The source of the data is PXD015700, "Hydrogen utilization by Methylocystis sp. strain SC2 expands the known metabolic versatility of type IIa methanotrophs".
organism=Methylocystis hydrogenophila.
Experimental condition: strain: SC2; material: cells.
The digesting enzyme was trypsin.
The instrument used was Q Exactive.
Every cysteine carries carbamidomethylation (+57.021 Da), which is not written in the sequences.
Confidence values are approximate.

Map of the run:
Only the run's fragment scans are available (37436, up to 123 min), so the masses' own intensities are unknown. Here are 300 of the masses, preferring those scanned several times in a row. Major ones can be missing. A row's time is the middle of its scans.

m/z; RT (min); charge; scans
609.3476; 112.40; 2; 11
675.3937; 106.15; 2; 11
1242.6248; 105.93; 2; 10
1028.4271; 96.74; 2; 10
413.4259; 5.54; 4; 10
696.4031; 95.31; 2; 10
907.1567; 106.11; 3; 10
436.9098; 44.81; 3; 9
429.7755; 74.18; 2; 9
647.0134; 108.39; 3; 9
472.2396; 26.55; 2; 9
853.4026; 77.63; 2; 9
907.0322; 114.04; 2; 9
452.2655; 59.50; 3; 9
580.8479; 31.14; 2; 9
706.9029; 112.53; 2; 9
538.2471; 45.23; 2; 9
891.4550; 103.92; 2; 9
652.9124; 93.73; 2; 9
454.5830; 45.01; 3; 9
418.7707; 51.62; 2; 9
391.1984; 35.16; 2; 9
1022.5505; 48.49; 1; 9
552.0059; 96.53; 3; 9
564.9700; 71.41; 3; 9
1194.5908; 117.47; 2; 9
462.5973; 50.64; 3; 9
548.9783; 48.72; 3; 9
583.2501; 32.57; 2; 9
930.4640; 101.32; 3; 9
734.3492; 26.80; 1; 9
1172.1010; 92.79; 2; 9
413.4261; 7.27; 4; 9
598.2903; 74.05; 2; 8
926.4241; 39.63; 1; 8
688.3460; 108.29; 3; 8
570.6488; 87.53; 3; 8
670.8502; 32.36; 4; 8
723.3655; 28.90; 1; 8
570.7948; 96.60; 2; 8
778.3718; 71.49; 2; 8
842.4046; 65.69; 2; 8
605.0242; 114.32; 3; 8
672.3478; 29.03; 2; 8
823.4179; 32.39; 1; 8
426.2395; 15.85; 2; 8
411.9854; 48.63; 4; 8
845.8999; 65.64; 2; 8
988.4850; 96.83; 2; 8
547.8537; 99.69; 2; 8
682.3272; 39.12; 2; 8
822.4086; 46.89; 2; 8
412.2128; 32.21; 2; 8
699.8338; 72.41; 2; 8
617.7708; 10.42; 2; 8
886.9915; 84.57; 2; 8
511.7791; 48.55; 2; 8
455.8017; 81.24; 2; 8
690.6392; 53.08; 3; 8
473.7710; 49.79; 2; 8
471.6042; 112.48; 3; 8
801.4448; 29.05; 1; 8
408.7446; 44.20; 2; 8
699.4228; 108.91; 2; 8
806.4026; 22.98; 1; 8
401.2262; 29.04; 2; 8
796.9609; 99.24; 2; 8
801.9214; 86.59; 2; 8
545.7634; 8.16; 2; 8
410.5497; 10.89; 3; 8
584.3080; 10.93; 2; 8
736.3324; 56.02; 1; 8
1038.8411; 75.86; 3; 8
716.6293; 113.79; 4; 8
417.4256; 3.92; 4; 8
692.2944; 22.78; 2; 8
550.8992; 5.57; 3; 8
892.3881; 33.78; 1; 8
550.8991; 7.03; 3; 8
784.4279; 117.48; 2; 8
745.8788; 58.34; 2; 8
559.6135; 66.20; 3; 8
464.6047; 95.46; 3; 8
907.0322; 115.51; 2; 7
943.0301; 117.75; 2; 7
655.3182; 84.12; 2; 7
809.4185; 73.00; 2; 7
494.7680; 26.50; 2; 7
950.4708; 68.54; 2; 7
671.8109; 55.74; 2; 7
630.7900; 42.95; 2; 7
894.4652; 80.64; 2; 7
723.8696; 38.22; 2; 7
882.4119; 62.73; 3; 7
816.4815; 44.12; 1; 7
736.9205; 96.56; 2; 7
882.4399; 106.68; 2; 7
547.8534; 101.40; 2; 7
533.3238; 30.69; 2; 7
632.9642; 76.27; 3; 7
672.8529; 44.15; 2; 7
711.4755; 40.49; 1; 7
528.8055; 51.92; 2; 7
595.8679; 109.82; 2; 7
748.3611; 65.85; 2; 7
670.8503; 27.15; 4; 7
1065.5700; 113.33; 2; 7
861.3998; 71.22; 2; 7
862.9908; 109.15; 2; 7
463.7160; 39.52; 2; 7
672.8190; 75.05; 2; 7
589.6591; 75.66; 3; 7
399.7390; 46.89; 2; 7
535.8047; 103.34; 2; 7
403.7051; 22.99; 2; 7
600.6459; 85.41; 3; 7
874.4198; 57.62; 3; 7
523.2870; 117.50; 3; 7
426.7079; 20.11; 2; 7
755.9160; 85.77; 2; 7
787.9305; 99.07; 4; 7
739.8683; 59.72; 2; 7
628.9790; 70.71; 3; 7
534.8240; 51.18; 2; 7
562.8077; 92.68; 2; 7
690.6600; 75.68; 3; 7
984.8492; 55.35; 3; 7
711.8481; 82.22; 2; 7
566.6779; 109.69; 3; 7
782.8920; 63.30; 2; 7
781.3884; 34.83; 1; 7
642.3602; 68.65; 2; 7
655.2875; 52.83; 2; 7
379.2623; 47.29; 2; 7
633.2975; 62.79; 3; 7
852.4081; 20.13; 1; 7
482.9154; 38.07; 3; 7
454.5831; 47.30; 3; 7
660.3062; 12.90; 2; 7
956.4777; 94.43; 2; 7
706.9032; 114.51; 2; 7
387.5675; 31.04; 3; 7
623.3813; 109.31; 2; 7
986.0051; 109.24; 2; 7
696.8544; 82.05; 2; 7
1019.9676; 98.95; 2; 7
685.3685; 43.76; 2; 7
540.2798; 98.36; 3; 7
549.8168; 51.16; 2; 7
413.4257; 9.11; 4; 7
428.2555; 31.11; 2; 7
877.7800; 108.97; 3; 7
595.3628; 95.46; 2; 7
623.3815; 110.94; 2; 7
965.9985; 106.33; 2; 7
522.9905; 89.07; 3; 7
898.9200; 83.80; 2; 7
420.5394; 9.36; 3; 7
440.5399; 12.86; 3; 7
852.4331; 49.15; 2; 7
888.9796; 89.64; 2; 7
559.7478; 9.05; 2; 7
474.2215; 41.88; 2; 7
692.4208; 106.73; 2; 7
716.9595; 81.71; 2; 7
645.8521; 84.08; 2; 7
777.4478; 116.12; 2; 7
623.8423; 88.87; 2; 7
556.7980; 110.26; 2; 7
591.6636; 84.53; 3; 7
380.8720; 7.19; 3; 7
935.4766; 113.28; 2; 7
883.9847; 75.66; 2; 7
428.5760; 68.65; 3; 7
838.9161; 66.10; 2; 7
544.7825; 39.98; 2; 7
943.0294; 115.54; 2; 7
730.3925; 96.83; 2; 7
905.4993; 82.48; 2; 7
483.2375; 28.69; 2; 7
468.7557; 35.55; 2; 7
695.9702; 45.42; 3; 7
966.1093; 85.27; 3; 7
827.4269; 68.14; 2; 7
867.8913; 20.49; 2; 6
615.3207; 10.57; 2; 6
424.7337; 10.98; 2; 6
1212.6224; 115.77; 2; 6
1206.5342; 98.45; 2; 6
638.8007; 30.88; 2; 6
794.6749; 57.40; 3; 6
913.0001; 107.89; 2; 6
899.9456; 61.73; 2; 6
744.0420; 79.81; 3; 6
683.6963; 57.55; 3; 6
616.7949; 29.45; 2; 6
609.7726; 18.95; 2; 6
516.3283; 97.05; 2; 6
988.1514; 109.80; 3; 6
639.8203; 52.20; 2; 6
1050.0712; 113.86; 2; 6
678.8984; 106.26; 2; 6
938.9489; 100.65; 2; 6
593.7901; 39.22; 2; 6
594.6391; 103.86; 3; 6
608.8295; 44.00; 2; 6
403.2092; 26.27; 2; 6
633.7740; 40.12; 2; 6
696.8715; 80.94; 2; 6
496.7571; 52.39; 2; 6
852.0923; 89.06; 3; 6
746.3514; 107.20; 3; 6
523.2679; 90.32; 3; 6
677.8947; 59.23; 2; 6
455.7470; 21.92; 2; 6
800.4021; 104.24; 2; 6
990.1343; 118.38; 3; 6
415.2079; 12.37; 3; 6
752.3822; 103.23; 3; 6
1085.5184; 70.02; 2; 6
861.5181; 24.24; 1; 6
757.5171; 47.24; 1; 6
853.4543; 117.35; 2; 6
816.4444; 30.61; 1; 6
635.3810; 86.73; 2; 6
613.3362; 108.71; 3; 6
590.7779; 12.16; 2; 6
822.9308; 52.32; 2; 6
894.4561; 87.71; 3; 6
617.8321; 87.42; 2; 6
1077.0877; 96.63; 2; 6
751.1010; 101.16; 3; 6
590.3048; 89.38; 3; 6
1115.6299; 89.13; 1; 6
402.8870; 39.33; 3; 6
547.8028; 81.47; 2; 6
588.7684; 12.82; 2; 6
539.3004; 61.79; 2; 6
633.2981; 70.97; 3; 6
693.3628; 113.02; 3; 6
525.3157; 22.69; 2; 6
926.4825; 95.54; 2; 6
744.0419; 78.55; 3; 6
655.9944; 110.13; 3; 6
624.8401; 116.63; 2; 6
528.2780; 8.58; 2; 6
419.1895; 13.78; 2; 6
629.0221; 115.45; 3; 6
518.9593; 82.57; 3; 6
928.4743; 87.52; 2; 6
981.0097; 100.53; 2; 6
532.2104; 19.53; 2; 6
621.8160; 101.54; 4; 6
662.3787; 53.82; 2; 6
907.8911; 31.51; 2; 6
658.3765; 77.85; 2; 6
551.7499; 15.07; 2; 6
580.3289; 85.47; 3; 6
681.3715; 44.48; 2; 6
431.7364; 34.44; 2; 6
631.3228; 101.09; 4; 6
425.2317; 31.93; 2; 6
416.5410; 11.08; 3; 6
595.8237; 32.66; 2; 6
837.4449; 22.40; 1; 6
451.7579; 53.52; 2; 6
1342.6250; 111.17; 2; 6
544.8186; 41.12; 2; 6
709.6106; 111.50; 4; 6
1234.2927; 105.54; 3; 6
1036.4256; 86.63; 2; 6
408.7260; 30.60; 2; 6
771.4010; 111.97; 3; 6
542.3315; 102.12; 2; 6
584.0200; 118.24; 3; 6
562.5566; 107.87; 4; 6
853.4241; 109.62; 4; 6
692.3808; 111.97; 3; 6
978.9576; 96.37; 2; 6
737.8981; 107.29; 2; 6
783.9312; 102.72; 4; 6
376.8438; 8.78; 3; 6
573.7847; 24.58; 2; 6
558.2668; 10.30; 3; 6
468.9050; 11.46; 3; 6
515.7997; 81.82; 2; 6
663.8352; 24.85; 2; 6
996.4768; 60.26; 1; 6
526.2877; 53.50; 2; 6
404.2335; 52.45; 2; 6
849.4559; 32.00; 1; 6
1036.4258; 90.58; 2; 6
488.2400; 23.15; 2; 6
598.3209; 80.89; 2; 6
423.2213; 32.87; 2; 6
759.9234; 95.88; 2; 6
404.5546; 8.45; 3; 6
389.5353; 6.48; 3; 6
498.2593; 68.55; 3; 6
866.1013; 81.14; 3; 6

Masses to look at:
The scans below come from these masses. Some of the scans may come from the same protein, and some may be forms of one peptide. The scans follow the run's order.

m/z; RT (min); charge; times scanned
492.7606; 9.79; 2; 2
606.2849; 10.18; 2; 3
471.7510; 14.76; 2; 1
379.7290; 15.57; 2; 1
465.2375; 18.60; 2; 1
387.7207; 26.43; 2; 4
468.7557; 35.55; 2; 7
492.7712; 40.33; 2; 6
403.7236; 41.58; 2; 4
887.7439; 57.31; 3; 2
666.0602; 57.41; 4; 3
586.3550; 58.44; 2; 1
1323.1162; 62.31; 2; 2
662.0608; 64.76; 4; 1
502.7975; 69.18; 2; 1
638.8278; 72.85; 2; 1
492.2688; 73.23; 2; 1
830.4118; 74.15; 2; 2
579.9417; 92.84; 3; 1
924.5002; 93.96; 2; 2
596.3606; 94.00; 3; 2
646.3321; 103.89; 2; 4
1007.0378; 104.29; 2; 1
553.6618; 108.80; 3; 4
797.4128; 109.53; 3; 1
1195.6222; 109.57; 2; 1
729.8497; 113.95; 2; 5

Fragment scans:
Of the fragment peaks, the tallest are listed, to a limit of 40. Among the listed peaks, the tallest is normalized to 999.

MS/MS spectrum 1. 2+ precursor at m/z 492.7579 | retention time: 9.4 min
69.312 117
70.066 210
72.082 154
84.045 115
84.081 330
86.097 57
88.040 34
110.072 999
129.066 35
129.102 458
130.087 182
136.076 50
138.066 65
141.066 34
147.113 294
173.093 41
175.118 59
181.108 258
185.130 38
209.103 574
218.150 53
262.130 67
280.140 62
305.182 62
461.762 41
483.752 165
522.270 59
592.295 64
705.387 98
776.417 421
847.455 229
Top hit: HAAIEASSAK (0.99)
From: Na+/H+ antiporter (F7D13_13785, A0ABX6EM42, Methylocystis rosea)
Annotation:
69.312 117 unassigned
70.066 210 unassigned
72.082 154 unassigned
84.045 115 Imm-E-H2O
84.081 330 Imm-K-NH3
86.097 57 Imm-L/I
88.040 34 unassigned
110.072 999 Imm-H
129.066 35 unassigned
129.102 458 y1-H2O
130.087 182 y1-NH3
136.076 50 unassigned
138.066 65 unassigned
141.066 34 unassigned
147.113 294 y1
173.093 41 unassigned
175.118 59 unassigned
181.108 258 a2
185.130 38 internal AI
209.103 574 b2
218.150 53 y2
262.130 67 b3-H2O
280.140 62 b3
305.182 62 y3
461.762 41 unassigned
483.752 165 precursor-H2O 2+
522.270 59 b5
592.295 64 y6
705.387 98 y7
776.417 421 y8
847.455 229 y9

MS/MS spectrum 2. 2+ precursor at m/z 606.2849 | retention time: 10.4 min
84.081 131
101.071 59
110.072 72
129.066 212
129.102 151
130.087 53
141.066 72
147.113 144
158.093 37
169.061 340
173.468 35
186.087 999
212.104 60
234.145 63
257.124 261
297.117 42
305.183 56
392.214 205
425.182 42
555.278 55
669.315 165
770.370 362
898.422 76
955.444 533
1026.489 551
Top hit: GQAGQTNYSASK (0.99)
From: Acetoacetyl-CoA reductase (phbB, A0A3G8M1I9, Methylocystis rosea)
Annotation:
84.081 131 Imm-K-NH3
101.071 59 Imm-Q
110.072 72 unassigned
129.066 212 internal AG
129.102 151 y1-H2O
130.087 53 y1-NH3
141.066 72 unassigned
147.113 144 y1
158.093 37 a2
169.061 340 b2-NH3
173.468 35 unassigned
186.087 999 b2
212.104 60 unassigned
234.145 63 y2
257.124 261 b3
297.117 42 b4-NH3
305.183 56 y3
392.214 205 y4
425.182 42 b5-NH3
555.278 55 y5
669.315 165 y6
770.370 362 y7
898.422 76 y8
955.444 533 y9
1026.489 551 y10

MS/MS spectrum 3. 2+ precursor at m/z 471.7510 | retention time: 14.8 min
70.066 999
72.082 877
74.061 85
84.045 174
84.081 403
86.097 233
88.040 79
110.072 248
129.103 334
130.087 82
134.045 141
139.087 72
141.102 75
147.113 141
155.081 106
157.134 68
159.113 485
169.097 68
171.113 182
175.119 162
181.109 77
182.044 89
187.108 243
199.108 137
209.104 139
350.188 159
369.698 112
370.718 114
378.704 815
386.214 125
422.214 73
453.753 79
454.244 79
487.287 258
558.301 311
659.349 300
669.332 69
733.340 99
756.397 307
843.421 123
Top hit: VSPTATPNR (0.95)
From: Protein tyrosine phosphatase (F7D13_05795, A0ABX6EI02, Methylocystis rosea)
Annotation:
70.066 999 Imm-P
72.082 877 Imm-V
74.061 85 Imm-T
84.045 174 unassigned
84.081 403 unassigned
86.097 233 unassigned
88.040 79 unassigned
110.072 248 unassigned
129.103 334 unassigned
130.087 82 unassigned
134.045 141 unassigned
139.087 72 unassigned
141.102 75 unassigned
147.113 141 unassigned
155.081 106 unassigned
157.134 68 unassigned
159.113 485 a2
169.097 68 b2-H2O
171.113 182 internal PT-CO
175.119 162 y1
181.109 77 unassigned
182.044 89 unassigned
187.108 243 b2
199.108 137 internal PT
209.104 139 unassigned
350.188 159 unassigned
369.698 112 y7-H2O 2+
370.718 114 unassigned
378.704 815 y7 2+
386.214 125 y3
422.214 73 y8 2+
453.753 79 unassigned
454.244 79 unassigned
487.287 258 unassigned
558.301 311 y5
659.349 300 y6
669.332 69 unassigned
733.340 99 unassigned
756.397 307 y7
843.421 123 y8

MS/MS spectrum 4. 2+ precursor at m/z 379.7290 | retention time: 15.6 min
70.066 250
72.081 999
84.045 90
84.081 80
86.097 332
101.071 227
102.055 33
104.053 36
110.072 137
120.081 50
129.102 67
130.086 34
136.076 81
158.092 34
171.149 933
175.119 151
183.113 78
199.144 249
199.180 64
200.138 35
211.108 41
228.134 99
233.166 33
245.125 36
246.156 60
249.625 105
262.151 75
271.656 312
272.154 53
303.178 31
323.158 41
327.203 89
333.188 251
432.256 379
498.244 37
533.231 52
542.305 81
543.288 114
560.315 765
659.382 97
Top hit: VVQVASR (0.99)
From: DUF937 domain-containing protein (EHO51_09200, A0A3G8M6S3, Methylocystis rosea)
Annotation:
70.066 250 unassigned
72.081 999 Imm-V
84.045 90 Imm-Q-NH3
84.081 80 unassigned
86.097 332 unassigned
101.071 227 Imm-Q
102.055 33 unassigned
104.053 36 unassigned
110.072 137 unassigned
120.081 50 unassigned
129.102 67 unassigned
130.086 34 unassigned
136.076 81 unassigned
158.092 34 y1-NH3
171.149 933 a2
175.119 151 y1
183.113 78 unassigned
199.144 249 b2
199.180 64 unassigned
200.138 35 internal VQ-CO
211.108 41 unassigned
228.134 99 internal VQ
233.166 33 unassigned
245.125 36 y2-NH3
246.156 60 unassigned
249.625 105 unassigned
262.151 75 y2
271.656 312 y5-H2O 2+
272.154 53 unassigned
303.178 31 unassigned
323.158 41 unassigned
327.203 89 b3
333.188 251 y3
432.256 379 y4
498.244 37 unassigned
533.231 52 unassigned
542.305 81 y5-H2O
543.288 114 y5-NH3
560.315 765 y5
659.382 97 y6

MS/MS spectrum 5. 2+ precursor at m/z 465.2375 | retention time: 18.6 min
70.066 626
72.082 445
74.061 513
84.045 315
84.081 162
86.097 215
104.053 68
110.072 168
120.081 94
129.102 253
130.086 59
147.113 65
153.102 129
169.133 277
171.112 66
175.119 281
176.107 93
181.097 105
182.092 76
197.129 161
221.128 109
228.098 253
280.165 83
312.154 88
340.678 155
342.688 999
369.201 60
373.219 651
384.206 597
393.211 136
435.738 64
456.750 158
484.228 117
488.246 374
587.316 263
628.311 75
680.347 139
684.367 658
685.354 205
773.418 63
Top hit: GSTPVDPTR (0.99)
From: Peptidoglycan DD-metalloendopeptidase family protein (F7D13_01200, A0ABX6EFV9, Methylocystis rosea)
Annotation:
70.066 626 Imm-P
72.082 445 Imm-V
74.061 513 Imm-T
84.045 315 unassigned
84.081 162 unassigned
86.097 215 unassigned
104.053 68 unassigned
110.072 168 unassigned
120.081 94 unassigned
129.102 253 unassigned
130.086 59 unassigned
147.113 65 unassigned
153.102 129 unassigned
169.133 277 internal PV-CO
171.112 66 unassigned
175.119 281 y1
176.107 93 unassigned
181.097 105 unassigned
182.092 76 unassigned
197.129 161 internal PV
221.128 109 unassigned
228.098 253 b3-H2O
280.165 83 unassigned
312.154 88 internal PVD
340.678 155 unassigned
342.688 999 y6 2+
369.201 60 unassigned
373.219 651 y3
384.206 597 y7-H2O 2+
393.211 136 y7 2+
435.738 64 unassigned
456.750 158 unassigned
484.228 117 unassigned
488.246 374 y4
587.316 263 y5
628.311 75 unassigned
680.347 139 unassigned
684.367 658 y6
685.354 205 unassigned
773.418 63 unassigned

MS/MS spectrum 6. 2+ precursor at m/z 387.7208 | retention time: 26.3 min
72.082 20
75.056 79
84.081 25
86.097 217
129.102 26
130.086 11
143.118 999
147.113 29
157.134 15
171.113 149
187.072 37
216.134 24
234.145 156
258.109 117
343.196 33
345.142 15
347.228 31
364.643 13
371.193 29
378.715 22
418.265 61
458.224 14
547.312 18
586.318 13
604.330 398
Top hit: GIGEAISK (0.99)
From: Acetoacetyl-CoA reductase (phbB, A0A3G8M1I9, Methylocystis rosea)
Annotation:
72.082 20 unassigned
75.056 79 unassigned
84.081 25 Imm-K-NH3
86.097 217 Imm-L/I
129.102 26 y1-H2O
130.086 11 y1-NH3
143.118 999 a2
147.113 29 y1
157.134 15 unassigned
171.113 149 b2
187.072 37 internal GE
216.134 24 y2-H2O
234.145 156 y2
258.109 117 internal GEA
343.196 33 unassigned
345.142 15 unassigned
347.228 31 y3
364.643 13 unassigned
371.193 29 internal IGEA
378.715 22 precursor-H2O 2+
418.265 61 y4
458.224 14 unassigned
547.312 18 y5
586.318 13 y6-H2O
604.330 398 y6

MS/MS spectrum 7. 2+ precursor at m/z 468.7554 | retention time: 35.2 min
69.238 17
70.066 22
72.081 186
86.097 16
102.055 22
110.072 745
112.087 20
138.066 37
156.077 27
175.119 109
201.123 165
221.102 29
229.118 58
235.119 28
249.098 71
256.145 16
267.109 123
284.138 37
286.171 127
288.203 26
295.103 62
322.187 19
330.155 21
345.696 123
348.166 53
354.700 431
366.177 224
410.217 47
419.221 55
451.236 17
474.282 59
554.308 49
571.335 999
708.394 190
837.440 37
Top hit: VEHPWLR (0.90) or VEHPWIR (0.05)
These differ only by I and L, which have the same mass.
From: Copper chaperone PCu(A)C (F7D13_15355, A0ABX6EN09, Methylocystis rosea)
Annotation, taking the likeliest candidate:
69.238 17 unassigned
70.066 22 Imm-P
72.081 186 Imm-V
86.097 16 Imm-L/I
102.055 22 Imm-E
110.072 745 Imm-H
112.087 20 Imm-R-NH3
138.066 37 unassigned
156.077 27 unassigned
175.119 109 y1
201.123 165 a2
221.102 29 unassigned
229.118 58 b2
235.119 28 internal HP
249.098 71 internal EH-H2O
256.145 16 internal PW-CO
267.109 123 internal EH
284.138 37 internal PW
286.171 127 y4 2+
288.203 26 y2
295.103 62 unassigned
322.187 19 unassigned
330.155 21 unassigned
345.696 123 unassigned
348.166 53 b3-H2O
354.700 431 y5 2+
366.177 224 b3
410.217 47 y6-H2O 2+
419.221 55 y6 2+
451.236 17 unassigned
474.282 59 y3
554.308 49 y4-NH3
571.335 999 y4
708.394 190 y5
837.440 37 y6

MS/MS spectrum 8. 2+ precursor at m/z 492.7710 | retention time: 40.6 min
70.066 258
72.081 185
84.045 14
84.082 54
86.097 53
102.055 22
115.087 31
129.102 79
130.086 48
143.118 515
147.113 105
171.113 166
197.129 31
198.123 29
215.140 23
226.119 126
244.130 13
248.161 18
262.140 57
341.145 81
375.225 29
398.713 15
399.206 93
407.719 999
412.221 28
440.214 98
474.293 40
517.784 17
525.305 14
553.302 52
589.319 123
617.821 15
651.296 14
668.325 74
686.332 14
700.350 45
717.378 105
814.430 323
Top hit: AVPQDVLDK (0.99)
From: Acetoacetyl-CoA reductase (phbB, A0A3G8M1I9, Methylocystis rosea)
Annotation:
70.066 258 Imm-P
72.081 185 Imm-V
84.045 14 Imm-Q-NH3
84.082 54 Imm-K-NH3
86.097 53 Imm-L/I
102.055 22 unassigned
115.087 31 unassigned
129.102 79 y1-H2O
130.086 48 y1-NH3
143.118 515 a2
147.113 105 y1
171.113 166 b2
197.129 31 internal VP
198.123 29 internal PQ-CO
215.140 23 unassigned
226.119 126 internal PQ
244.130 13 y2-H2O
248.161 18 unassigned
262.140 57 y2
341.145 81 internal PQD
375.225 29 y3
398.713 15 y7-H2O 2+
399.206 93 y7-NH3 2+
407.719 999 y7 2+
412.221 28 unassigned
440.214 98 internal VPQD
474.293 40 y4
517.784 17 unassigned
525.305 14 unassigned
553.302 52 internal PQDVL
589.319 123 y5
617.821 15 unassigned
651.296 14 unassigned
668.325 74 internal PQDVLD
686.332 14 unassigned
700.350 45 y6-NH3
717.378 105 y6
814.430 323 y7

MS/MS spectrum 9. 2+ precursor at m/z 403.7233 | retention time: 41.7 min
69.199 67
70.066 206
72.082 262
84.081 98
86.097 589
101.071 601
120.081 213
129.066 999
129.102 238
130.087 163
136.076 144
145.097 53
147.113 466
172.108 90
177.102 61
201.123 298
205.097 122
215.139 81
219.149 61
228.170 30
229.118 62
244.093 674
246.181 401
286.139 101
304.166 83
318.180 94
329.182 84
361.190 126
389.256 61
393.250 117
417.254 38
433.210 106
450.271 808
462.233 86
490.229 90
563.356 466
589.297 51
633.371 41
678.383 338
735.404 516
Top hit: AGDIGFVK (0.99)
From: Acetoacetyl-CoA reductase (phbB, A0A3G8M1I9, Methylocystis rosea)
Annotation:
69.199 67 unassigned
70.066 206 unassigned
72.082 262 Imm-V
84.081 98 Imm-K-NH3
86.097 589 Imm-L/I
101.071 601 a2
120.081 213 Imm-F
129.066 999 b2
129.102 238 y1-H2O
130.087 163 y1-NH3
136.076 144 unassigned
145.097 53 unassigned
147.113 466 y1
172.108 90 unassigned
177.102 61 internal GF-CO
201.123 298 internal DI-CO
205.097 122 internal GF
215.139 81 unassigned
219.149 61 unassigned
228.170 30 y2-H2O
229.118 62 internal DI
244.093 674 b3
246.181 401 y2
286.139 101 internal GDI
304.166 83 internal GFV
318.180 94 internal IGF
329.182 84 unassigned
361.190 126 unassigned
389.256 61 unassigned
393.250 117 y3
417.254 38 unassigned
433.210 106 internal DIGF
450.271 808 y4
462.233 86 unassigned
490.229 90 unassigned
563.356 466 y5
589.297 51 unassigned
633.371 41 unassigned
678.383 338 y6
735.404 516 y7

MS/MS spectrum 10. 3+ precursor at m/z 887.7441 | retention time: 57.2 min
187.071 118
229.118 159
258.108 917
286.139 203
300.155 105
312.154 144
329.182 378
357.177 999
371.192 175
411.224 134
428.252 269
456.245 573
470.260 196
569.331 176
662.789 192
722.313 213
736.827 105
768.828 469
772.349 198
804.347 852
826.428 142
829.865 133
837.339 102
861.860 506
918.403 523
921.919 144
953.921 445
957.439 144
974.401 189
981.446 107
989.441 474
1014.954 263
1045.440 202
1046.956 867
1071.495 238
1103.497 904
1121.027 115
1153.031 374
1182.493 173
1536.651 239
Top hit: AGEVVIDAAIDAPDAAHAHDAEAM(ox)ER (0.99)
From: Copper chaperone PCu(A)C (F7D13_15355, A0ABX6EN09, Methylocystis rosea)
Annotation:
187.071 118 internal GE
229.118 159 internal EV
258.108 917 b3
286.139 203 internal GEV
300.155 105 internal IDA
312.154 144 unassigned
329.182 378 a4
357.177 999 b4
371.192 175 internal IDAA
411.224 134 unassigned
428.252 269 a5
456.245 573 b5
470.260 196 unassigned
569.331 176 b6
662.789 192 y12 2+
722.313 213 y6
736.827 105 y14-CH4SO 2+
768.828 469 y14 2+
772.349 198 y15-CH4SO 2+
804.347 852 y15 2+
826.428 142 b9
829.865 133 y16-CH4SO 2+
837.339 102 y7
861.860 506 y16 2+
918.403 523 y17 2+
921.919 144 y18-CH4SO 2+
953.921 445 y18 2+
957.439 144 y19-CH4SO 2+
974.401 189 y8
981.446 107 unassigned
989.441 474 y19 2+
1014.954 263 y20-CH4SO 2+
1045.440 202 y9
1046.956 867 y20 2+
1071.495 238 y21-CH4SO 2+
1103.497 904 y21 2+
1121.027 115 y22-CH4SO 2+
1153.031 374 y22 2+
1182.493 173 y10
1536.651 239 y14

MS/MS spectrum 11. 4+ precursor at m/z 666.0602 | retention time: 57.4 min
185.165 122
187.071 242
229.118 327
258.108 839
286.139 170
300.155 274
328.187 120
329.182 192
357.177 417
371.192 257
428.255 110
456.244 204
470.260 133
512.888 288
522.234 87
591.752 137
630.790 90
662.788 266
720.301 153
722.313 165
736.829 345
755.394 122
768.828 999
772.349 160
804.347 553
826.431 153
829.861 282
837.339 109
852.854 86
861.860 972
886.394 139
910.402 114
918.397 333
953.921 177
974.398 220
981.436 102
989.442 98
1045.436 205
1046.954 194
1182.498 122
The same neutral mass as scan 10, in a different charge state and at about the same time. Recurring here: scan 10's y12 2+, y14 2+, y15 2+, y16 2+, y17 2+, y18 2+, y19 2+ and y20 2+.
Top hit: AGEVVIDAAIDAPDAAHAHDAEAM(ox)ER (0.99)
From: Copper chaperone PCu(A)C (F7D13_15355, A0ABX6EN09, Methylocystis rosea)
Annotation:
185.165 122 unassigned
187.071 242 internal GE
229.118 327 internal EV
258.108 839 b3
286.139 170 internal GEV
300.155 274 internal IDA
328.187 120 internal EVV
329.182 192 a4
357.177 417 b4
371.192 257 internal IDAA
428.255 110 unassigned
456.244 204 b5
470.260 133 unassigned
512.888 288 y14 3+
522.234 87 y4
591.752 137 y10 2+
630.790 90 y12-CH4SO 2+
662.788 266 y12 2+
720.301 153 y13 2+
722.313 165 y6
736.829 345 y14-CH4SO 2+
755.394 122 b8
768.828 999 y14 2+
772.349 160 y15-CH4SO 2+
804.347 553 y15 2+
826.431 153 b9
829.861 282 y16-CH4SO 2+
837.339 109 y7
852.854 86 y16-H2O 2+
861.860 972 y16 2+
886.394 139 unassigned
910.402 114 y8-CH4SO
918.397 333 y17 2+
953.921 177 y18 2+
974.398 220 y8
981.436 102 y9-CH4SO
989.442 98 y19 2+
1045.436 205 y9
1046.954 194 y20 2+
1182.498 122 y10

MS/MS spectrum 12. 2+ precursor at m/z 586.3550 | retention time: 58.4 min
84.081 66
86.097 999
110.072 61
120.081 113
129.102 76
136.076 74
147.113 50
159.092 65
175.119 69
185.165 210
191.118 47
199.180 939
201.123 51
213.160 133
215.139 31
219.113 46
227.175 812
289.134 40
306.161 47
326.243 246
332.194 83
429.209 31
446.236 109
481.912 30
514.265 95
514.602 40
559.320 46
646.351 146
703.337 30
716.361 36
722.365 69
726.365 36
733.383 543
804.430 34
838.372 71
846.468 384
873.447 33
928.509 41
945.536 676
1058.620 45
Top hit: IIVISSINGQK (0.99)
From: Acetoacetyl-CoA reductase (phbB, A0A3G8M1I9, Methylocystis rosea)
Annotation:
84.081 66 Imm-K-NH3
86.097 999 Imm-L/I
110.072 61 unassigned
120.081 113 unassigned
129.102 76 y1-H2O
136.076 74 unassigned
147.113 50 y1
159.092 65 unassigned
175.119 69 unassigned
185.165 210 internal IV-CO
191.118 47 unassigned
199.180 939 a2
201.123 51 internal IS
213.160 133 internal IV
215.139 31 unassigned
219.113 46 unassigned
227.175 812 b2
289.134 40 unassigned
306.161 47 unassigned
326.243 246 b3
332.194 83 y3
429.209 31 y4-NH3
446.236 109 y4
481.912 30 unassigned
514.265 95 unassigned
514.602 40 unassigned
559.320 46 y5
646.351 146 y6
703.337 30 unassigned
716.361 36 y7-NH3
722.365 69 unassigned
726.365 36 unassigned
733.383 543 y7
804.430 34 unassigned
838.372 71 unassigned
846.468 384 y8
873.447 33 unassigned
928.509 41 y9-NH3
945.536 676 y9
1058.620 45 y10

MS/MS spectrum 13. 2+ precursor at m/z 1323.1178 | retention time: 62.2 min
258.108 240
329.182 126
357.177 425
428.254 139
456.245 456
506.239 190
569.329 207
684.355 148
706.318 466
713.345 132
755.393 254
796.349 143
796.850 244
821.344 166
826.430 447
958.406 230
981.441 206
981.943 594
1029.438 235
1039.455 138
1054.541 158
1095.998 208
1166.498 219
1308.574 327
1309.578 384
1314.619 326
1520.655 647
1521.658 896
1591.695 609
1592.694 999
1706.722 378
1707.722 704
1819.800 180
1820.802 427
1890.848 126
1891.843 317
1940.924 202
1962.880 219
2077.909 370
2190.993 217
Against scan 10, the neutral mass is about 15.99 Da lighter. Recurring here: scan 10's b3, b4, b5, b6 and b9. Shifted by that mass: that scan's y6 to 706.318, y7 to 821.344, y8 to 958.406, y9 to 1029.438, y10 to 1166.498.
Top hit: AGEVVIDAAIDAPDAAHAHDAEAMER (0.99)
From: Copper chaperone PCu(A)C (F7D13_15355, A0ABX6EN09, Methylocystis rosea)
Annotation:
258.108 240 b3
329.182 126 a4
357.177 425 b4
428.254 139 unassigned
456.245 456 b5
506.239 190 y4
569.329 207 b6
684.355 148 b7
706.318 466 y6
713.345 132 unassigned
755.393 254 b8
796.349 143 y15 2+
796.850 244 y15 2+ isotope
821.344 166 y7
826.430 447 b9
958.406 230 y8
981.441 206 y19 2+
981.943 594 unassigned
1029.438 235 y9
1039.455 138 unassigned
1054.541 158 b11
1095.998 208 unassigned
1166.498 219 y10
1308.574 327 y12
1309.578 384 y12 isotope
1314.619 326 unassigned
1520.655 647 y14
1521.658 896 y14 isotope
1591.695 609 y15
1592.694 999 y15 isotope
1706.722 378 y16
1707.722 704 y16 isotope
1819.800 180 y17
1820.802 427 unassigned
1890.848 126 y18
1891.843 317 unassigned
1940.924 202 unassigned
1962.880 219 unassigned
2077.909 370 unassigned
2190.993 217 unassigned

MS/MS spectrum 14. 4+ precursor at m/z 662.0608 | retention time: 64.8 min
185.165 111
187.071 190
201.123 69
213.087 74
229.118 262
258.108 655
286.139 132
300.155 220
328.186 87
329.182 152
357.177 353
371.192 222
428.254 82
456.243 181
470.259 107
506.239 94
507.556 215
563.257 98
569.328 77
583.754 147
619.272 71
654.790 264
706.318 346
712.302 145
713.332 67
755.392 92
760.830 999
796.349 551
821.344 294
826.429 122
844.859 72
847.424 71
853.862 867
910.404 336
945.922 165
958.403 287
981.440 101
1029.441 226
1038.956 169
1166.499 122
The same neutral mass as scan 13, in a different charge state, but 3 min later. The peaks in common include that scan's y4, y6, y7, y8, y9, y10, y15 2+ and y19 2+.
Top hit: AGEVVIDAAIDAPDAAHAHDAEAMER (0.99)
From: Copper chaperone PCu(A)C (F7D13_15355, A0ABX6EN09, Methylocystis rosea)
Annotation:
185.165 111 unassigned
187.071 190 internal GE
201.123 69 internal EV-CO
213.087 74 internal PD
229.118 262 internal EV
258.108 655 b3
286.139 132 internal GEV
300.155 220 internal IDA
328.186 87 internal EVV
329.182 152 a4
357.177 353 b4
371.192 222 internal IDAA
428.254 82 unassigned
456.243 181 b5
470.259 107 unassigned
506.239 94 y4
507.556 215 y14 3+
563.257 98 internal PDAAHA
569.328 77 b6
583.754 147 y10 2+
619.272 71 y11 2+
654.790 264 y12 2+
706.318 346 y6
712.302 145 y13 2+
713.332 67 unassigned
755.392 92 b8
760.830 999 y14 2+
796.349 551 y15 2+
821.344 294 y7
826.429 122 b9
844.859 72 y16-H2O 2+
847.424 71 unassigned
853.862 867 y16 2+
910.404 336 y17 2+
945.922 165 y18 2+
958.403 287 y8
981.440 101 y19 2+
1029.441 226 y9
1038.956 169 y20 2+
1166.499 122 y10

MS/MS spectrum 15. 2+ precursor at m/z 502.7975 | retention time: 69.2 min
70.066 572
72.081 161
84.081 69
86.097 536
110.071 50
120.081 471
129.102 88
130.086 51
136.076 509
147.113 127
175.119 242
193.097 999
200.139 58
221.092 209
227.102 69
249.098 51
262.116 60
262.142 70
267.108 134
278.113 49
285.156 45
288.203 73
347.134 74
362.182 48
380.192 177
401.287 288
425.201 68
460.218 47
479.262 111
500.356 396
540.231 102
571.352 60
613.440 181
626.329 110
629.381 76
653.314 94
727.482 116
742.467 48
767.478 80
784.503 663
Top hit: GYGNLVLIR (0.99)
From: Peptidoglycan DD-metalloendopeptidase family protein (F7D13_01200, A0ABX6EFV9, Methylocystis rosea)
Annotation:
70.066 572 unassigned
72.081 161 Imm-V
84.081 69 unassigned
86.097 536 Imm-L/I
110.071 50 unassigned
120.081 471 unassigned
129.102 88 unassigned
130.086 51 unassigned
136.076 509 Imm-Y
147.113 127 unassigned
175.119 242 y1
193.097 999 a2
200.139 58 unassigned
221.092 209 b2
227.102 69 unassigned
249.098 51 unassigned
262.116 60 unassigned
262.142 70 unassigned
267.108 134 unassigned
278.113 49 b3
285.156 45 internal GNL
288.203 73 y2
347.134 74 unassigned
362.182 48 unassigned
380.192 177 unassigned
401.287 288 y3
425.201 68 unassigned
460.218 47 unassigned
479.262 111 unassigned
500.356 396 y4
540.231 102 unassigned
571.352 60 unassigned
613.440 181 y5
626.329 110 unassigned
629.381 76 unassigned
653.314 94 unassigned
727.482 116 y6
742.467 48 unassigned
767.478 80 y7-NH3
784.503 663 y7
Likely also present: EHIVFPEIDYDK/3 at m/z 502.25, with y1 147.113, y2 262.142, b2 267.108, b3 380.192, y3 425.201, b4 479.262, y4 540.231, b5 626.329, y5 653.314

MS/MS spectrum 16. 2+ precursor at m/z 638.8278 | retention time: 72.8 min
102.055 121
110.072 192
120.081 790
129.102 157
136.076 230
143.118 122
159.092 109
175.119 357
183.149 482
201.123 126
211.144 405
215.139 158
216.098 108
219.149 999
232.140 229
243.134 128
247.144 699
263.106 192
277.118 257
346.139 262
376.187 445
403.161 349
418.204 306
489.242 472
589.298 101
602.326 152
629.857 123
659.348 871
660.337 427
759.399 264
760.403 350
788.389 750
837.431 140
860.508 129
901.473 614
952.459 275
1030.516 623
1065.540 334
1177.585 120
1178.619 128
Top hit: VFELEGLAGEGR (0.99)
From: DNA repair protein RadA (radA, A0ABX6EDV0, Methylocystis rosea)
Annotation:
102.055 121 Imm-E
110.072 192 unassigned
120.081 790 Imm-F
129.102 157 unassigned
136.076 230 unassigned
143.118 122 unassigned
159.092 109 unassigned
175.119 357 y1
183.149 482 unassigned
201.123 126 unassigned
211.144 405 unassigned
215.139 158 internal EL-CO
216.098 108 unassigned
219.149 999 a2
232.140 229 y2
243.134 128 internal EL
247.144 699 b2
263.106 192 unassigned
277.118 257 internal FE
346.139 262 unassigned
376.187 445 b3
403.161 349 unassigned
418.204 306 y4
489.242 472 y5
589.298 101 y11 2+
602.326 152 y6
629.857 123 unassigned
659.348 871 y7
660.337 427 unassigned
759.399 264 unassigned
760.403 350 unassigned
788.389 750 y8
837.431 140 unassigned
860.508 129 unassigned
901.473 614 y9
952.459 275 unassigned
1030.516 623 y10
1065.540 334 unassigned
1177.585 120 y11
1178.619 128 unassigned

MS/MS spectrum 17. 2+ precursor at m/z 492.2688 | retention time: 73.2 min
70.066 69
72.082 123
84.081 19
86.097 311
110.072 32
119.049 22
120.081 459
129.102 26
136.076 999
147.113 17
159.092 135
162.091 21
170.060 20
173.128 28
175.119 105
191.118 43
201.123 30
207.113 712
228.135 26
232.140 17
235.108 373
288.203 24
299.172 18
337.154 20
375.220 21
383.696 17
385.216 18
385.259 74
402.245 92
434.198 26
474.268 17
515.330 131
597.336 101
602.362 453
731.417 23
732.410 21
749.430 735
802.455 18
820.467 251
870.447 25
Top hit: ISWPDPIR (0.85) or something unlisted (0.15)
From: Sigma-54-dependent Fis family transcriptional regulator (EHO51_17455, A0A3G8M8X1, Methylocystis rosea)
Annotation:
70.066 69 Imm-P
72.082 123 unassigned
84.081 19 unassigned
86.097 311 Imm-L/I
110.072 32 unassigned
119.049 22 unassigned
120.081 459 unassigned
129.102 26 unassigned
136.076 999 unassigned
147.113 17 unassigned
159.092 135 Imm-W
162.091 21 unassigned
170.060 20 unassigned
173.128 28 a2
175.119 105 y1
191.118 43 unassigned
201.123 30 b2
207.113 712 unassigned
228.135 26 unassigned
232.140 17 unassigned
235.108 373 unassigned
288.203 24 y2
299.172 18 y5 2+
337.154 20 unassigned
375.220 21 unassigned
383.696 17 y6-NH3 2+
385.216 18 unassigned
385.259 74 y3
402.245 92 unassigned
434.198 26 unassigned
474.268 17 unassigned
515.330 131 unassigned
597.336 101 y5
602.362 453 unassigned
731.417 23 unassigned
732.410 21 unassigned
749.430 735 unassigned
802.455 18 unassigned
820.467 251 unassigned
870.447 25 y7

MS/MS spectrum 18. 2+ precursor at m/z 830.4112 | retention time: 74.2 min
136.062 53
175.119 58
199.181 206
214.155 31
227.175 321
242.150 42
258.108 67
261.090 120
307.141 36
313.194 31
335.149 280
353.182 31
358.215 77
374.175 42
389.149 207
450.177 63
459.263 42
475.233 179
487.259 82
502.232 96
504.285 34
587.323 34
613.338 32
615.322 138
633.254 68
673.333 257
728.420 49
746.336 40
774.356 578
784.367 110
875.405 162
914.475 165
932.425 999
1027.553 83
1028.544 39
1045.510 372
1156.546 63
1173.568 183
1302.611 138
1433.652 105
Top hit: no peptide assigned

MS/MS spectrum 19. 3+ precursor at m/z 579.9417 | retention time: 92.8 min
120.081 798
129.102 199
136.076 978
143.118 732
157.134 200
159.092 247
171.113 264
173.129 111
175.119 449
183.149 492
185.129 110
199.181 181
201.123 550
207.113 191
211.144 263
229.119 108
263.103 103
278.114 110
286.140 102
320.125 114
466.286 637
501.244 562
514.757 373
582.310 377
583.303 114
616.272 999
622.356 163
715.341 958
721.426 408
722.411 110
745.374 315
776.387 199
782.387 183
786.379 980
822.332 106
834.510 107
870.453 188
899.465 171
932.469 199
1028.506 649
Top hit: unknown

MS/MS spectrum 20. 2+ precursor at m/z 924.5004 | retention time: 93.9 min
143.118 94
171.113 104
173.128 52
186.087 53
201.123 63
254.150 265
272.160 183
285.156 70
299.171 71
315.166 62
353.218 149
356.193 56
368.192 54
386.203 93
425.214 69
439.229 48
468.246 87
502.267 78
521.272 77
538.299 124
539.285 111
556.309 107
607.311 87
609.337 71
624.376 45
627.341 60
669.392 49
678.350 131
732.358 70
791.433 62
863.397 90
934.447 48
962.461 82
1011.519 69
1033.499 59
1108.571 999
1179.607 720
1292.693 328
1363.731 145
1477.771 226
Top hit: GITVNAIAPGYIATEMVK (0.99)
From: Acetoacetyl-CoA reductase (phbB, A0A3G8M1I9, Methylocystis rosea)
Annotation:
143.118 94 a2
171.113 104 b2
173.128 52 internal TV-CO
186.087 53 internal NA
201.123 63 internal TV
254.150 265 b3-H2O
272.160 183 b3
285.156 70 internal VNA
299.171 71 internal NAI
315.166 62 internal TVN
353.218 149 b4-H2O
356.193 56 unassigned
368.192 54 unassigned
386.203 93 internal TVNA
425.214 69 unassigned
439.229 48 unassigned
468.246 87 b5-NH3
502.267 78 internal PGYIA
521.272 77 unassigned
538.299 124 b6-H2O
539.285 111 b6-NH3
556.309 107 b6
607.311 87 y5
609.337 71 unassigned
624.376 45 unassigned
627.341 60 unassigned
669.392 49 b7
678.350 131 y6
732.358 70 unassigned
791.433 62 y7
863.397 90 unassigned
934.447 48 unassigned
962.461 82 unassigned
1011.519 69 y9
1033.499 59 unassigned
1108.571 999 y10
1179.607 720 y11
1292.693 328 y12
1363.731 145 y13
1477.771 226 y14

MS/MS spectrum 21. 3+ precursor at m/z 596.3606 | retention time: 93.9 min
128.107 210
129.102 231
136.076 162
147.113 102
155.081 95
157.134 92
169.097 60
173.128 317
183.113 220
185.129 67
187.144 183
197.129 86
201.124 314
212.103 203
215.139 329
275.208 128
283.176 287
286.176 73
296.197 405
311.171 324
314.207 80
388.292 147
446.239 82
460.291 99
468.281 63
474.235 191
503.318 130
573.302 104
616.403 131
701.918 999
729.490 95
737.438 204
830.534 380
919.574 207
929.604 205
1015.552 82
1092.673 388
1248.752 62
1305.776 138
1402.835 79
Top hit: VTLAPGGVYVTLLDIKK (0.99)
From: Copper chaperone PCu(A)C (F7D13_15355, A0ABX6EN09, Methylocystis rosea)
Annotation:
128.107 210 unassigned
129.102 231 y1-H2O
136.076 162 Imm-Y
147.113 102 y1
155.081 95 internal PG
157.134 92 internal LA-CO
169.097 60 internal AP
173.128 317 a2
183.113 220 b2-H2O
185.129 67 internal LA
187.144 183 internal TL-CO
197.129 86 internal TL-H2O
201.124 314 b2
212.103 203 internal PGG
215.139 329 internal TL
275.208 128 y2
283.176 287 unassigned
286.176 73 internal TLA
296.197 405 b3-H2O
311.171 324 internal PGGV
314.207 80 b3
388.292 147 y3
446.239 82 unassigned
460.291 99 unassigned
468.281 63 unassigned
474.235 191 internal PGGVY
503.318 130 y4
573.302 104 internal PGGVYV
616.403 131 y5
701.918 999 y13 2+
729.490 95 y6
737.438 204 y14 2+
830.534 380 y7
919.574 207 unassigned
929.604 205 y8
1015.552 82 unassigned
1092.673 388 y9
1248.752 62 y11
1305.776 138 y12
1402.835 79 y13

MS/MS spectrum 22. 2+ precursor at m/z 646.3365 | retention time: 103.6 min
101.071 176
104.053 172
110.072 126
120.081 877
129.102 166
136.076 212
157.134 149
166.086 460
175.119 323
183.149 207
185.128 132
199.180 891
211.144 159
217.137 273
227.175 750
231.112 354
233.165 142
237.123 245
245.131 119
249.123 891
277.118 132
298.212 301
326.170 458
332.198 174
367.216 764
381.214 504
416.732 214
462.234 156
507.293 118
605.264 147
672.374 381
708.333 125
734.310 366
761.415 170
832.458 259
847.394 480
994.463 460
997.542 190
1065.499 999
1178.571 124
Top hit: LLAFLEEWDR (0.99)
From: Protein tyrosine phosphatase (F7D13_05795, A0ABX6EI02, Methylocystis rosea)
Annotation:
101.071 176 unassigned
104.053 172 unassigned
110.072 126 unassigned
120.081 877 Imm-F
129.102 166 unassigned
136.076 212 unassigned
157.134 149 internal LA-CO
166.086 460 unassigned
175.119 323 y1
183.149 207 unassigned
185.128 132 internal LA
199.180 891 a2
211.144 159 unassigned
217.137 273 unassigned
227.175 750 b2
231.112 354 unassigned
233.165 142 unassigned
237.123 245 unassigned
245.131 119 unassigned
249.123 891 unassigned
277.118 132 unassigned
298.212 301 b3
326.170 458 unassigned
332.198 174 internal LAF
367.216 764 unassigned
381.214 504 unassigned
416.732 214 unassigned
462.234 156 unassigned
507.293 118 unassigned
605.264 147 y4
672.374 381 unassigned
708.333 125 unassigned
734.310 366 y5
761.415 170 unassigned
832.458 259 unassigned
847.394 480 y6
994.463 460 y7
997.542 190 unassigned
1065.499 999 y8
1178.571 124 unassigned

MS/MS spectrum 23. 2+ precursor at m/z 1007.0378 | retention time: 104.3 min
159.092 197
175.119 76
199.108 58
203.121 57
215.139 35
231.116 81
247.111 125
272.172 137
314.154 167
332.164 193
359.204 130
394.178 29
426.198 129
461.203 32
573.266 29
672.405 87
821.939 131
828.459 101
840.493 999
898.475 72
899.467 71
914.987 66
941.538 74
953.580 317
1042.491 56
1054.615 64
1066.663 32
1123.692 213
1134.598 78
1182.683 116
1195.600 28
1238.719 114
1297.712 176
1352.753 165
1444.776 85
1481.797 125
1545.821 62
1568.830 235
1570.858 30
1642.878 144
Top hit: MVTLSENDGLLPASLLSPR (0.99)
From: Sigma-54-dependent Fis family transcriptional regulator (EHO51_17455, A0A3G8M8X1, Methylocystis rosea)
Annotation:
159.092 197 unassigned
175.119 76 y1
199.108 58 unassigned
203.121 57 a2
215.139 35 internal TL
231.116 81 b2
247.111 125 unassigned
272.172 137 y2
314.154 167 b3-H2O
332.164 193 b3
359.204 130 y3
394.178 29 unassigned
426.198 129 unassigned
461.203 32 unassigned
573.266 29 unassigned
672.405 87 y6
821.939 131 unassigned
828.459 101 unassigned
840.493 999 y8
898.475 72 unassigned
899.467 71 unassigned
914.987 66 unassigned
941.538 74 unassigned
953.580 317 y9
1042.491 56 b10-H2O
1054.615 64 unassigned
1066.663 32 y10
1123.692 213 y11
1134.598 78 unassigned
1182.683 116 unassigned
1195.600 28 unassigned
1238.719 114 y12
1297.712 176 unassigned
1352.753 165 y13
1444.776 85 unassigned
1481.797 125 y14
1545.821 62 unassigned
1568.830 235 y15
1570.858 30 unassigned
1642.878 144 unassigned

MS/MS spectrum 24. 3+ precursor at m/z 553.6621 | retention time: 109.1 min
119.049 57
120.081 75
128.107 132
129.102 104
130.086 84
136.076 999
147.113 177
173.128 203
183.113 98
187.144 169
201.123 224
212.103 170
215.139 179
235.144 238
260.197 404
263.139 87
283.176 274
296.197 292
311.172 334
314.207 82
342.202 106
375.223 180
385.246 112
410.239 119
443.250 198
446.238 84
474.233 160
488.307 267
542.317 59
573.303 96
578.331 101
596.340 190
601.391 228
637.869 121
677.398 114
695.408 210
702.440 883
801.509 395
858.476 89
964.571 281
Compared with scan 21, this peptide measures about 128.10 Da lighter. Recurring here: that scan's b2, b3 and y1. Shifted by that mass: that scan's y3 to 260.197 (y2 here), y4 to 375.223 (y3 here), y5 to 488.307 (y4 here), y6 to 601.391 (y5 here), y7 to 702.440 (y6 here).
Top hit: VTLAPGGVYVTLLDIK (0.99)
From: Copper chaperone PCu(A)C (F7D13_15355, A0ABX6EN09, Methylocystis rosea)
Annotation:
119.049 57 unassigned
120.081 75 unassigned
128.107 132 unassigned
129.102 104 y1-H2O
130.086 84 y1-NH3
136.076 999 Imm-Y
147.113 177 y1
173.128 203 a2
183.113 98 b2-H2O
187.144 169 internal TL-CO
201.123 224 b2
212.103 170 internal PGG
215.139 179 internal TL
235.144 238 internal VY-CO
260.197 404 y2
263.139 87 internal VY
283.176 274 unassigned
296.197 292 b3-H2O
311.172 334 internal PGGV
314.207 82 b3
342.202 106 internal LLD
375.223 180 y3
385.246 112 b4
410.239 119 unassigned
443.250 198 internal TLLD
446.238 84 unassigned
474.233 160 internal PGGVY
488.307 267 y4
542.317 59 unassigned
573.303 96 internal PGGVYV
578.331 101 b7-H2O
596.340 190 b7
601.391 228 y5
637.869 121 y12 2+
677.398 114 b8-H2O
695.408 210 b8
702.440 883 y6
801.509 395 y7
858.476 89 b9
964.571 281 y8

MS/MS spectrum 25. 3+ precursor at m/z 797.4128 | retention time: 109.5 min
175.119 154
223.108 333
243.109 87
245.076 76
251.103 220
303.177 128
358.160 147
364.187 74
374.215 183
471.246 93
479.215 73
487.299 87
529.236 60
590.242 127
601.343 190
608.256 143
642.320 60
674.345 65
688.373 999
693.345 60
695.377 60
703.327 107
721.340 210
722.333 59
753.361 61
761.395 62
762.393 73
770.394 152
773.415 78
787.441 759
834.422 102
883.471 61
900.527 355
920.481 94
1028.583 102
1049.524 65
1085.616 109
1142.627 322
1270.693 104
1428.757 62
Top hit: SYLDEILQSAQGGQLVSNLAQR (0.99)
From: DUF937 domain-containing protein (EHO51_09200, A0A3G8M6S3, Methylocystis rosea)
Annotation:
175.119 154 y1
223.108 333 a2
243.109 87 internal QGG
245.076 76 internal DE
251.103 220 b2
303.177 128 y2
358.160 147 internal LDE
364.187 74 b3
374.215 183 y3
471.246 93 internal LDEI
479.215 73 b4
487.299 87 y4
529.236 60 unassigned
590.242 127 b5-H2O
601.343 190 y5
608.256 143 b5
642.320 60 unassigned
674.345 65 unassigned
688.373 999 y6
693.345 60 a6
695.377 60 unassigned
703.327 107 b6-H2O
721.340 210 b6
722.333 59 unassigned
753.361 61 unassigned
761.395 62 unassigned
762.393 73 unassigned
770.394 152 y15-NH3 2+
773.415 78 unassigned
787.441 759 y7
834.422 102 b7
883.471 61 unassigned
900.527 355 y8
920.481 94 unassigned
1028.583 102 y9
1049.524 65 b9
1085.616 109 y10
1142.627 322 y11
1270.693 104 y12
1428.757 62 y14

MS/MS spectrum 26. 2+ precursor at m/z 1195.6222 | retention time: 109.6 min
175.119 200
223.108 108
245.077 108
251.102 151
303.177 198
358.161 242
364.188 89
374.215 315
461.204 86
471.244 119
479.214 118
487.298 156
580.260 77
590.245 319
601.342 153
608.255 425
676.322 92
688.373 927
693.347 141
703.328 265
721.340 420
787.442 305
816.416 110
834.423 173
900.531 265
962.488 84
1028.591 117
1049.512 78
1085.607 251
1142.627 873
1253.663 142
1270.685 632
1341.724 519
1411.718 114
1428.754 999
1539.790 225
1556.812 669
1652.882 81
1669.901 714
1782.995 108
The same neutral mass as scan 25, at another charge and at about the same time. Shared peaks include scan 25's y6, y7, y8, y9, y10, y11, y12 and y14.
Top hit: SYLDEILQSAQGGQLVSNLAQR (0.99)
From: DUF937 domain-containing protein (EHO51_09200, A0A3G8M6S3, Methylocystis rosea)
Annotation:
175.119 200 y1
223.108 108 a2
245.077 108 internal DE
251.102 151 b2
303.177 198 y2
358.161 242 internal LDE
364.188 89 b3
374.215 315 y3
461.204 86 b4-H2O
471.244 119 internal LDEI
479.214 118 b4
487.298 156 y4
580.260 77 a5
590.245 319 b5-H2O
601.342 153 y5
608.255 425 b5
676.322 92 unassigned
688.373 927 y6
693.347 141 a6
703.328 265 b6-H2O
721.340 420 b6
787.442 305 y7
816.416 110 b7-H2O
834.423 173 b7
900.531 265 y8
962.488 84 b8
1028.591 117 y9
1049.512 78 b9
1085.607 251 y10
1142.627 873 y11
1253.663 142 y12-NH3
1270.685 632 y12
1341.724 519 y13
1411.718 114 y14-NH3
1428.754 999 y14
1539.790 225 y15-NH3
1556.812 669 y15
1652.882 81 y16-NH3
1669.901 714 y16
1782.995 108 y17

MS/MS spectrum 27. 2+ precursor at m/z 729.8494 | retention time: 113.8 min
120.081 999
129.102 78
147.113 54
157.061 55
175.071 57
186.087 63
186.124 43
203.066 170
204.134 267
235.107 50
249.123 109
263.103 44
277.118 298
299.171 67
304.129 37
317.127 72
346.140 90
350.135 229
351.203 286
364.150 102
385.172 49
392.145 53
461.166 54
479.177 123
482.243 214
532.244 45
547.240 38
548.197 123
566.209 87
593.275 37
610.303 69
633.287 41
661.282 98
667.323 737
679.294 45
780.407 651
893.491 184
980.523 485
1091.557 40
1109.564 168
Top hit: SDFESILGQMFGK (0.99)
From: DUF937 domain-containing protein (EHO51_09200, A0A3G8M6S3, Methylocystis rosea)
Annotation:
120.081 999 Imm-F
129.102 78 y1-H2O
147.113 54 y1
157.061 55 unassigned
175.071 57 a2
186.087 63 internal GQ
186.124 43 y2-H2O
203.066 170 b2
204.134 267 y2
235.107 50 internal DF-CO
249.123 109 internal FE-CO
263.103 44 internal DF
277.118 298 internal FE
299.171 67 internal LGQ
304.129 37 unassigned
317.127 72 internal GQM
346.140 90 internal FES-H2O
350.135 229 b3
351.203 286 y3
364.150 102 internal FES
385.172 49 unassigned
392.145 53 internal DFE
461.166 54 b4-H2O
479.177 123 b4
482.243 214 y4
532.244 45 unassigned
547.240 38 unassigned
548.197 123 b5-H2O
566.209 87 b5
593.275 37 y5-NH3
610.303 69 y5
633.287 41 unassigned
661.282 98 b6-H2O
667.323 737 y6
679.294 45 b6
780.407 651 y7
893.491 184 y8
980.523 485 y9
1091.557 40 y10-H2O
1109.564 168 y10

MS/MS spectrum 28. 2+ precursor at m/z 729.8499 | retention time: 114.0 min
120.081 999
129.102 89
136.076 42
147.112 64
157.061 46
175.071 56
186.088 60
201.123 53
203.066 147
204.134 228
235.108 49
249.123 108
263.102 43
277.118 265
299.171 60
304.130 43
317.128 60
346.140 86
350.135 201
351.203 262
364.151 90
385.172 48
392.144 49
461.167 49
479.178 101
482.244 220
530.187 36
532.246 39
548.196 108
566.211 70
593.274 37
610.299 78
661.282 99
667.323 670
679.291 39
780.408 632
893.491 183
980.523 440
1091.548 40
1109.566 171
Same precursor as scan 27 and at about the same time. Recurring here: that scan's y3, y4, y5, y6, y7, y8, y9 and y10.
Top hit: SDFESILGQMFGK (0.99)
From: DUF937 domain-containing protein (EHO51_09200, A0A3G8M6S3, Methylocystis rosea)
Annotation:
120.081 999 Imm-F
129.102 89 y1-H2O
136.076 42 unassigned
147.112 64 y1
157.061 46 unassigned
175.071 56 a2
186.088 60 internal GQ
201.123 53 internal SI
203.066 147 b2
204.134 228 y2
235.108 49 internal DF-CO
249.123 108 internal FE-CO
263.102 43 internal DF
277.118 265 internal FE
299.171 60 internal LGQ
304.130 43 unassigned
317.128 60 internal GQM
346.140 86 internal FES-H2O
350.135 201 b3
351.203 262 y3
364.151 90 internal FES
385.172 48 unassigned
392.144 49 internal DFE
461.167 49 b4-H2O
479.178 101 b4
482.244 220 y4
530.187 36 unassigned
532.246 39 unassigned
548.196 108 b5-H2O
566.211 70 b5
593.274 37 y5-NH3
610.299 78 y5
661.282 99 b6-H2O
667.323 670 y6
679.291 39 b6
780.408 632 y7
893.491 183 y8
980.523 440 y9
1091.548 40 y10-H2O
1109.566 171 y10

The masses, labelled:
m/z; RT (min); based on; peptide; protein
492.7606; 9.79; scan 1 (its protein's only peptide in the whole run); HAAIEASSAK; Na+/H+ antiporter (A0ABX6EM42) (rests on one peptide)
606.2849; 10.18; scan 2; GQAGQTNYSASK; phbB
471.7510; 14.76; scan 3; VSPTATPNR; Protein tyrosine phosphatase (A0ABX6EI02)
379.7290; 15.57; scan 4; VVQVASR; DUF937 domain-containing protein (A0A3G8M6S3)
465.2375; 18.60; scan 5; GSTPVDPTR; Peptidoglycan DD-metalloendopeptidase family protein (A0ABX6EFV9)
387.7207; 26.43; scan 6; GIGEAISK; phbB
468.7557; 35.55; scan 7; VEHPWLR; Copper chaperone PCu(A)C (A0ABX6EN09)
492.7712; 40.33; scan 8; AVPQDVLDK; phbB
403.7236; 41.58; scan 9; AGDIGFVK; phbB
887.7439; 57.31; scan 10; AGEVVIDAAIDAPDAAHAHDAEAM(ox)ER; Copper chaperone PCu(A)C (A0ABX6EN09)
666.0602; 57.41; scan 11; AGEVVIDAAIDAPDAAHAHDAEAM(ox)ER; Copper chaperone PCu(A)C (A0ABX6EN09)
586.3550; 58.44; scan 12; IIVISSINGQK; phbB
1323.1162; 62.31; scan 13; AGEVVIDAAIDAPDAAHAHDAEAMER; Copper chaperone PCu(A)C (A0ABX6EN09)
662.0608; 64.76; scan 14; AGEVVIDAAIDAPDAAHAHDAEAMER; Copper chaperone PCu(A)C (A0ABX6EN09)
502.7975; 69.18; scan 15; GYGNLVLIR; Peptidoglycan DD-metalloendopeptidase family protein (A0ABX6EFV9)
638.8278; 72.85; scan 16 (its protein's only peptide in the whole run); VFELEGLAGEGR; radA (rests on one peptide)
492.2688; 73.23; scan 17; ISWPDPIR; Sigma-54-dependent Fis family transcriptional regulator (A0A3G8M8X1)
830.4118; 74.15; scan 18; unlabelled; -
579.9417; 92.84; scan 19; unlabelled; -
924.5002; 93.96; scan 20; GITVNAIAPGYIATEMVK; phbB
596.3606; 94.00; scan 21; VTLAPGGVYVTLLDIKK; Copper chaperone PCu(A)C (A0ABX6EN09)
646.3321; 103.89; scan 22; LLAFLEEWDR; Protein tyrosine phosphatase (A0ABX6EI02)
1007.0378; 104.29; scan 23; MVTLSENDGLLPASLLSPR; Sigma-54-dependent Fis family transcriptional regulator (A0A3G8M8X1)
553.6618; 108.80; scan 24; VTLAPGGVYVTLLDIK; Copper chaperone PCu(A)C (A0ABX6EN09)
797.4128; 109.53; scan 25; SYLDEILQSAQGGQLVSNLAQR; DUF937 domain-containing protein (A0A3G8M6S3)
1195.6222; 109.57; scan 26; SYLDEILQSAQGGQLVSNLAQR; DUF937 domain-containing protein (A0A3G8M6S3)
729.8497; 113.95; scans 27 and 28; SDFESILGQMFGK; DUF937 domain-containing protein (A0A3G8M6S3)

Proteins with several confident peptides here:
- Scans 2, 6, 8, 9, 12 and 20: 6 peptides of Acetoacetyl-CoA reductase (phbB, A0A3G8M1I9, Methylocystis rosea). These scans cover residues 13-20, 129-159 and 169-195 of its 241 residues.
- Scans 3 and 22: 2 peptides of Protein tyrosine phosphatase (F7D13_05795, A0ABX6EI02, Methylocystis rosea). These scans cover residues 73-82 and 124-132 of its 174 residues.
- Scans 4, 25, 26, 27 and 28: 3 peptides of DUF937 domain-containing protein (EHO51_09200, A0A3G8M6S3, Methylocystis rosea). These scans cover residues 2-23, 104-110 and 276-288 of its 289 residues.
- Scans 5 and 15: 2 peptides of Peptidoglycan DD-metalloendopeptidase family protein (F7D13_01200, A0ABX6EFV9, Methylocystis rosea). These scans cover residues 388-396 and 446-454 of its 459 residues.
- Scans 7, 10, 11, 13, 14, 21 and 24: 4 peptides of Copper chaperone PCu(A)C (F7D13_15355, A0ABX6EN09, Methylocystis rosea). These scans cover residues 41-47, 106-122 and 139-164 of its 192 residues.
- Scans 17 and 23: 2 peptides of Sigma-54-dependent Fis family transcriptional regulator (EHO51_17455, A0A3G8M8X1, Methylocystis rosea). These scans cover residues 71-78 and 390-408 of its 480 residues.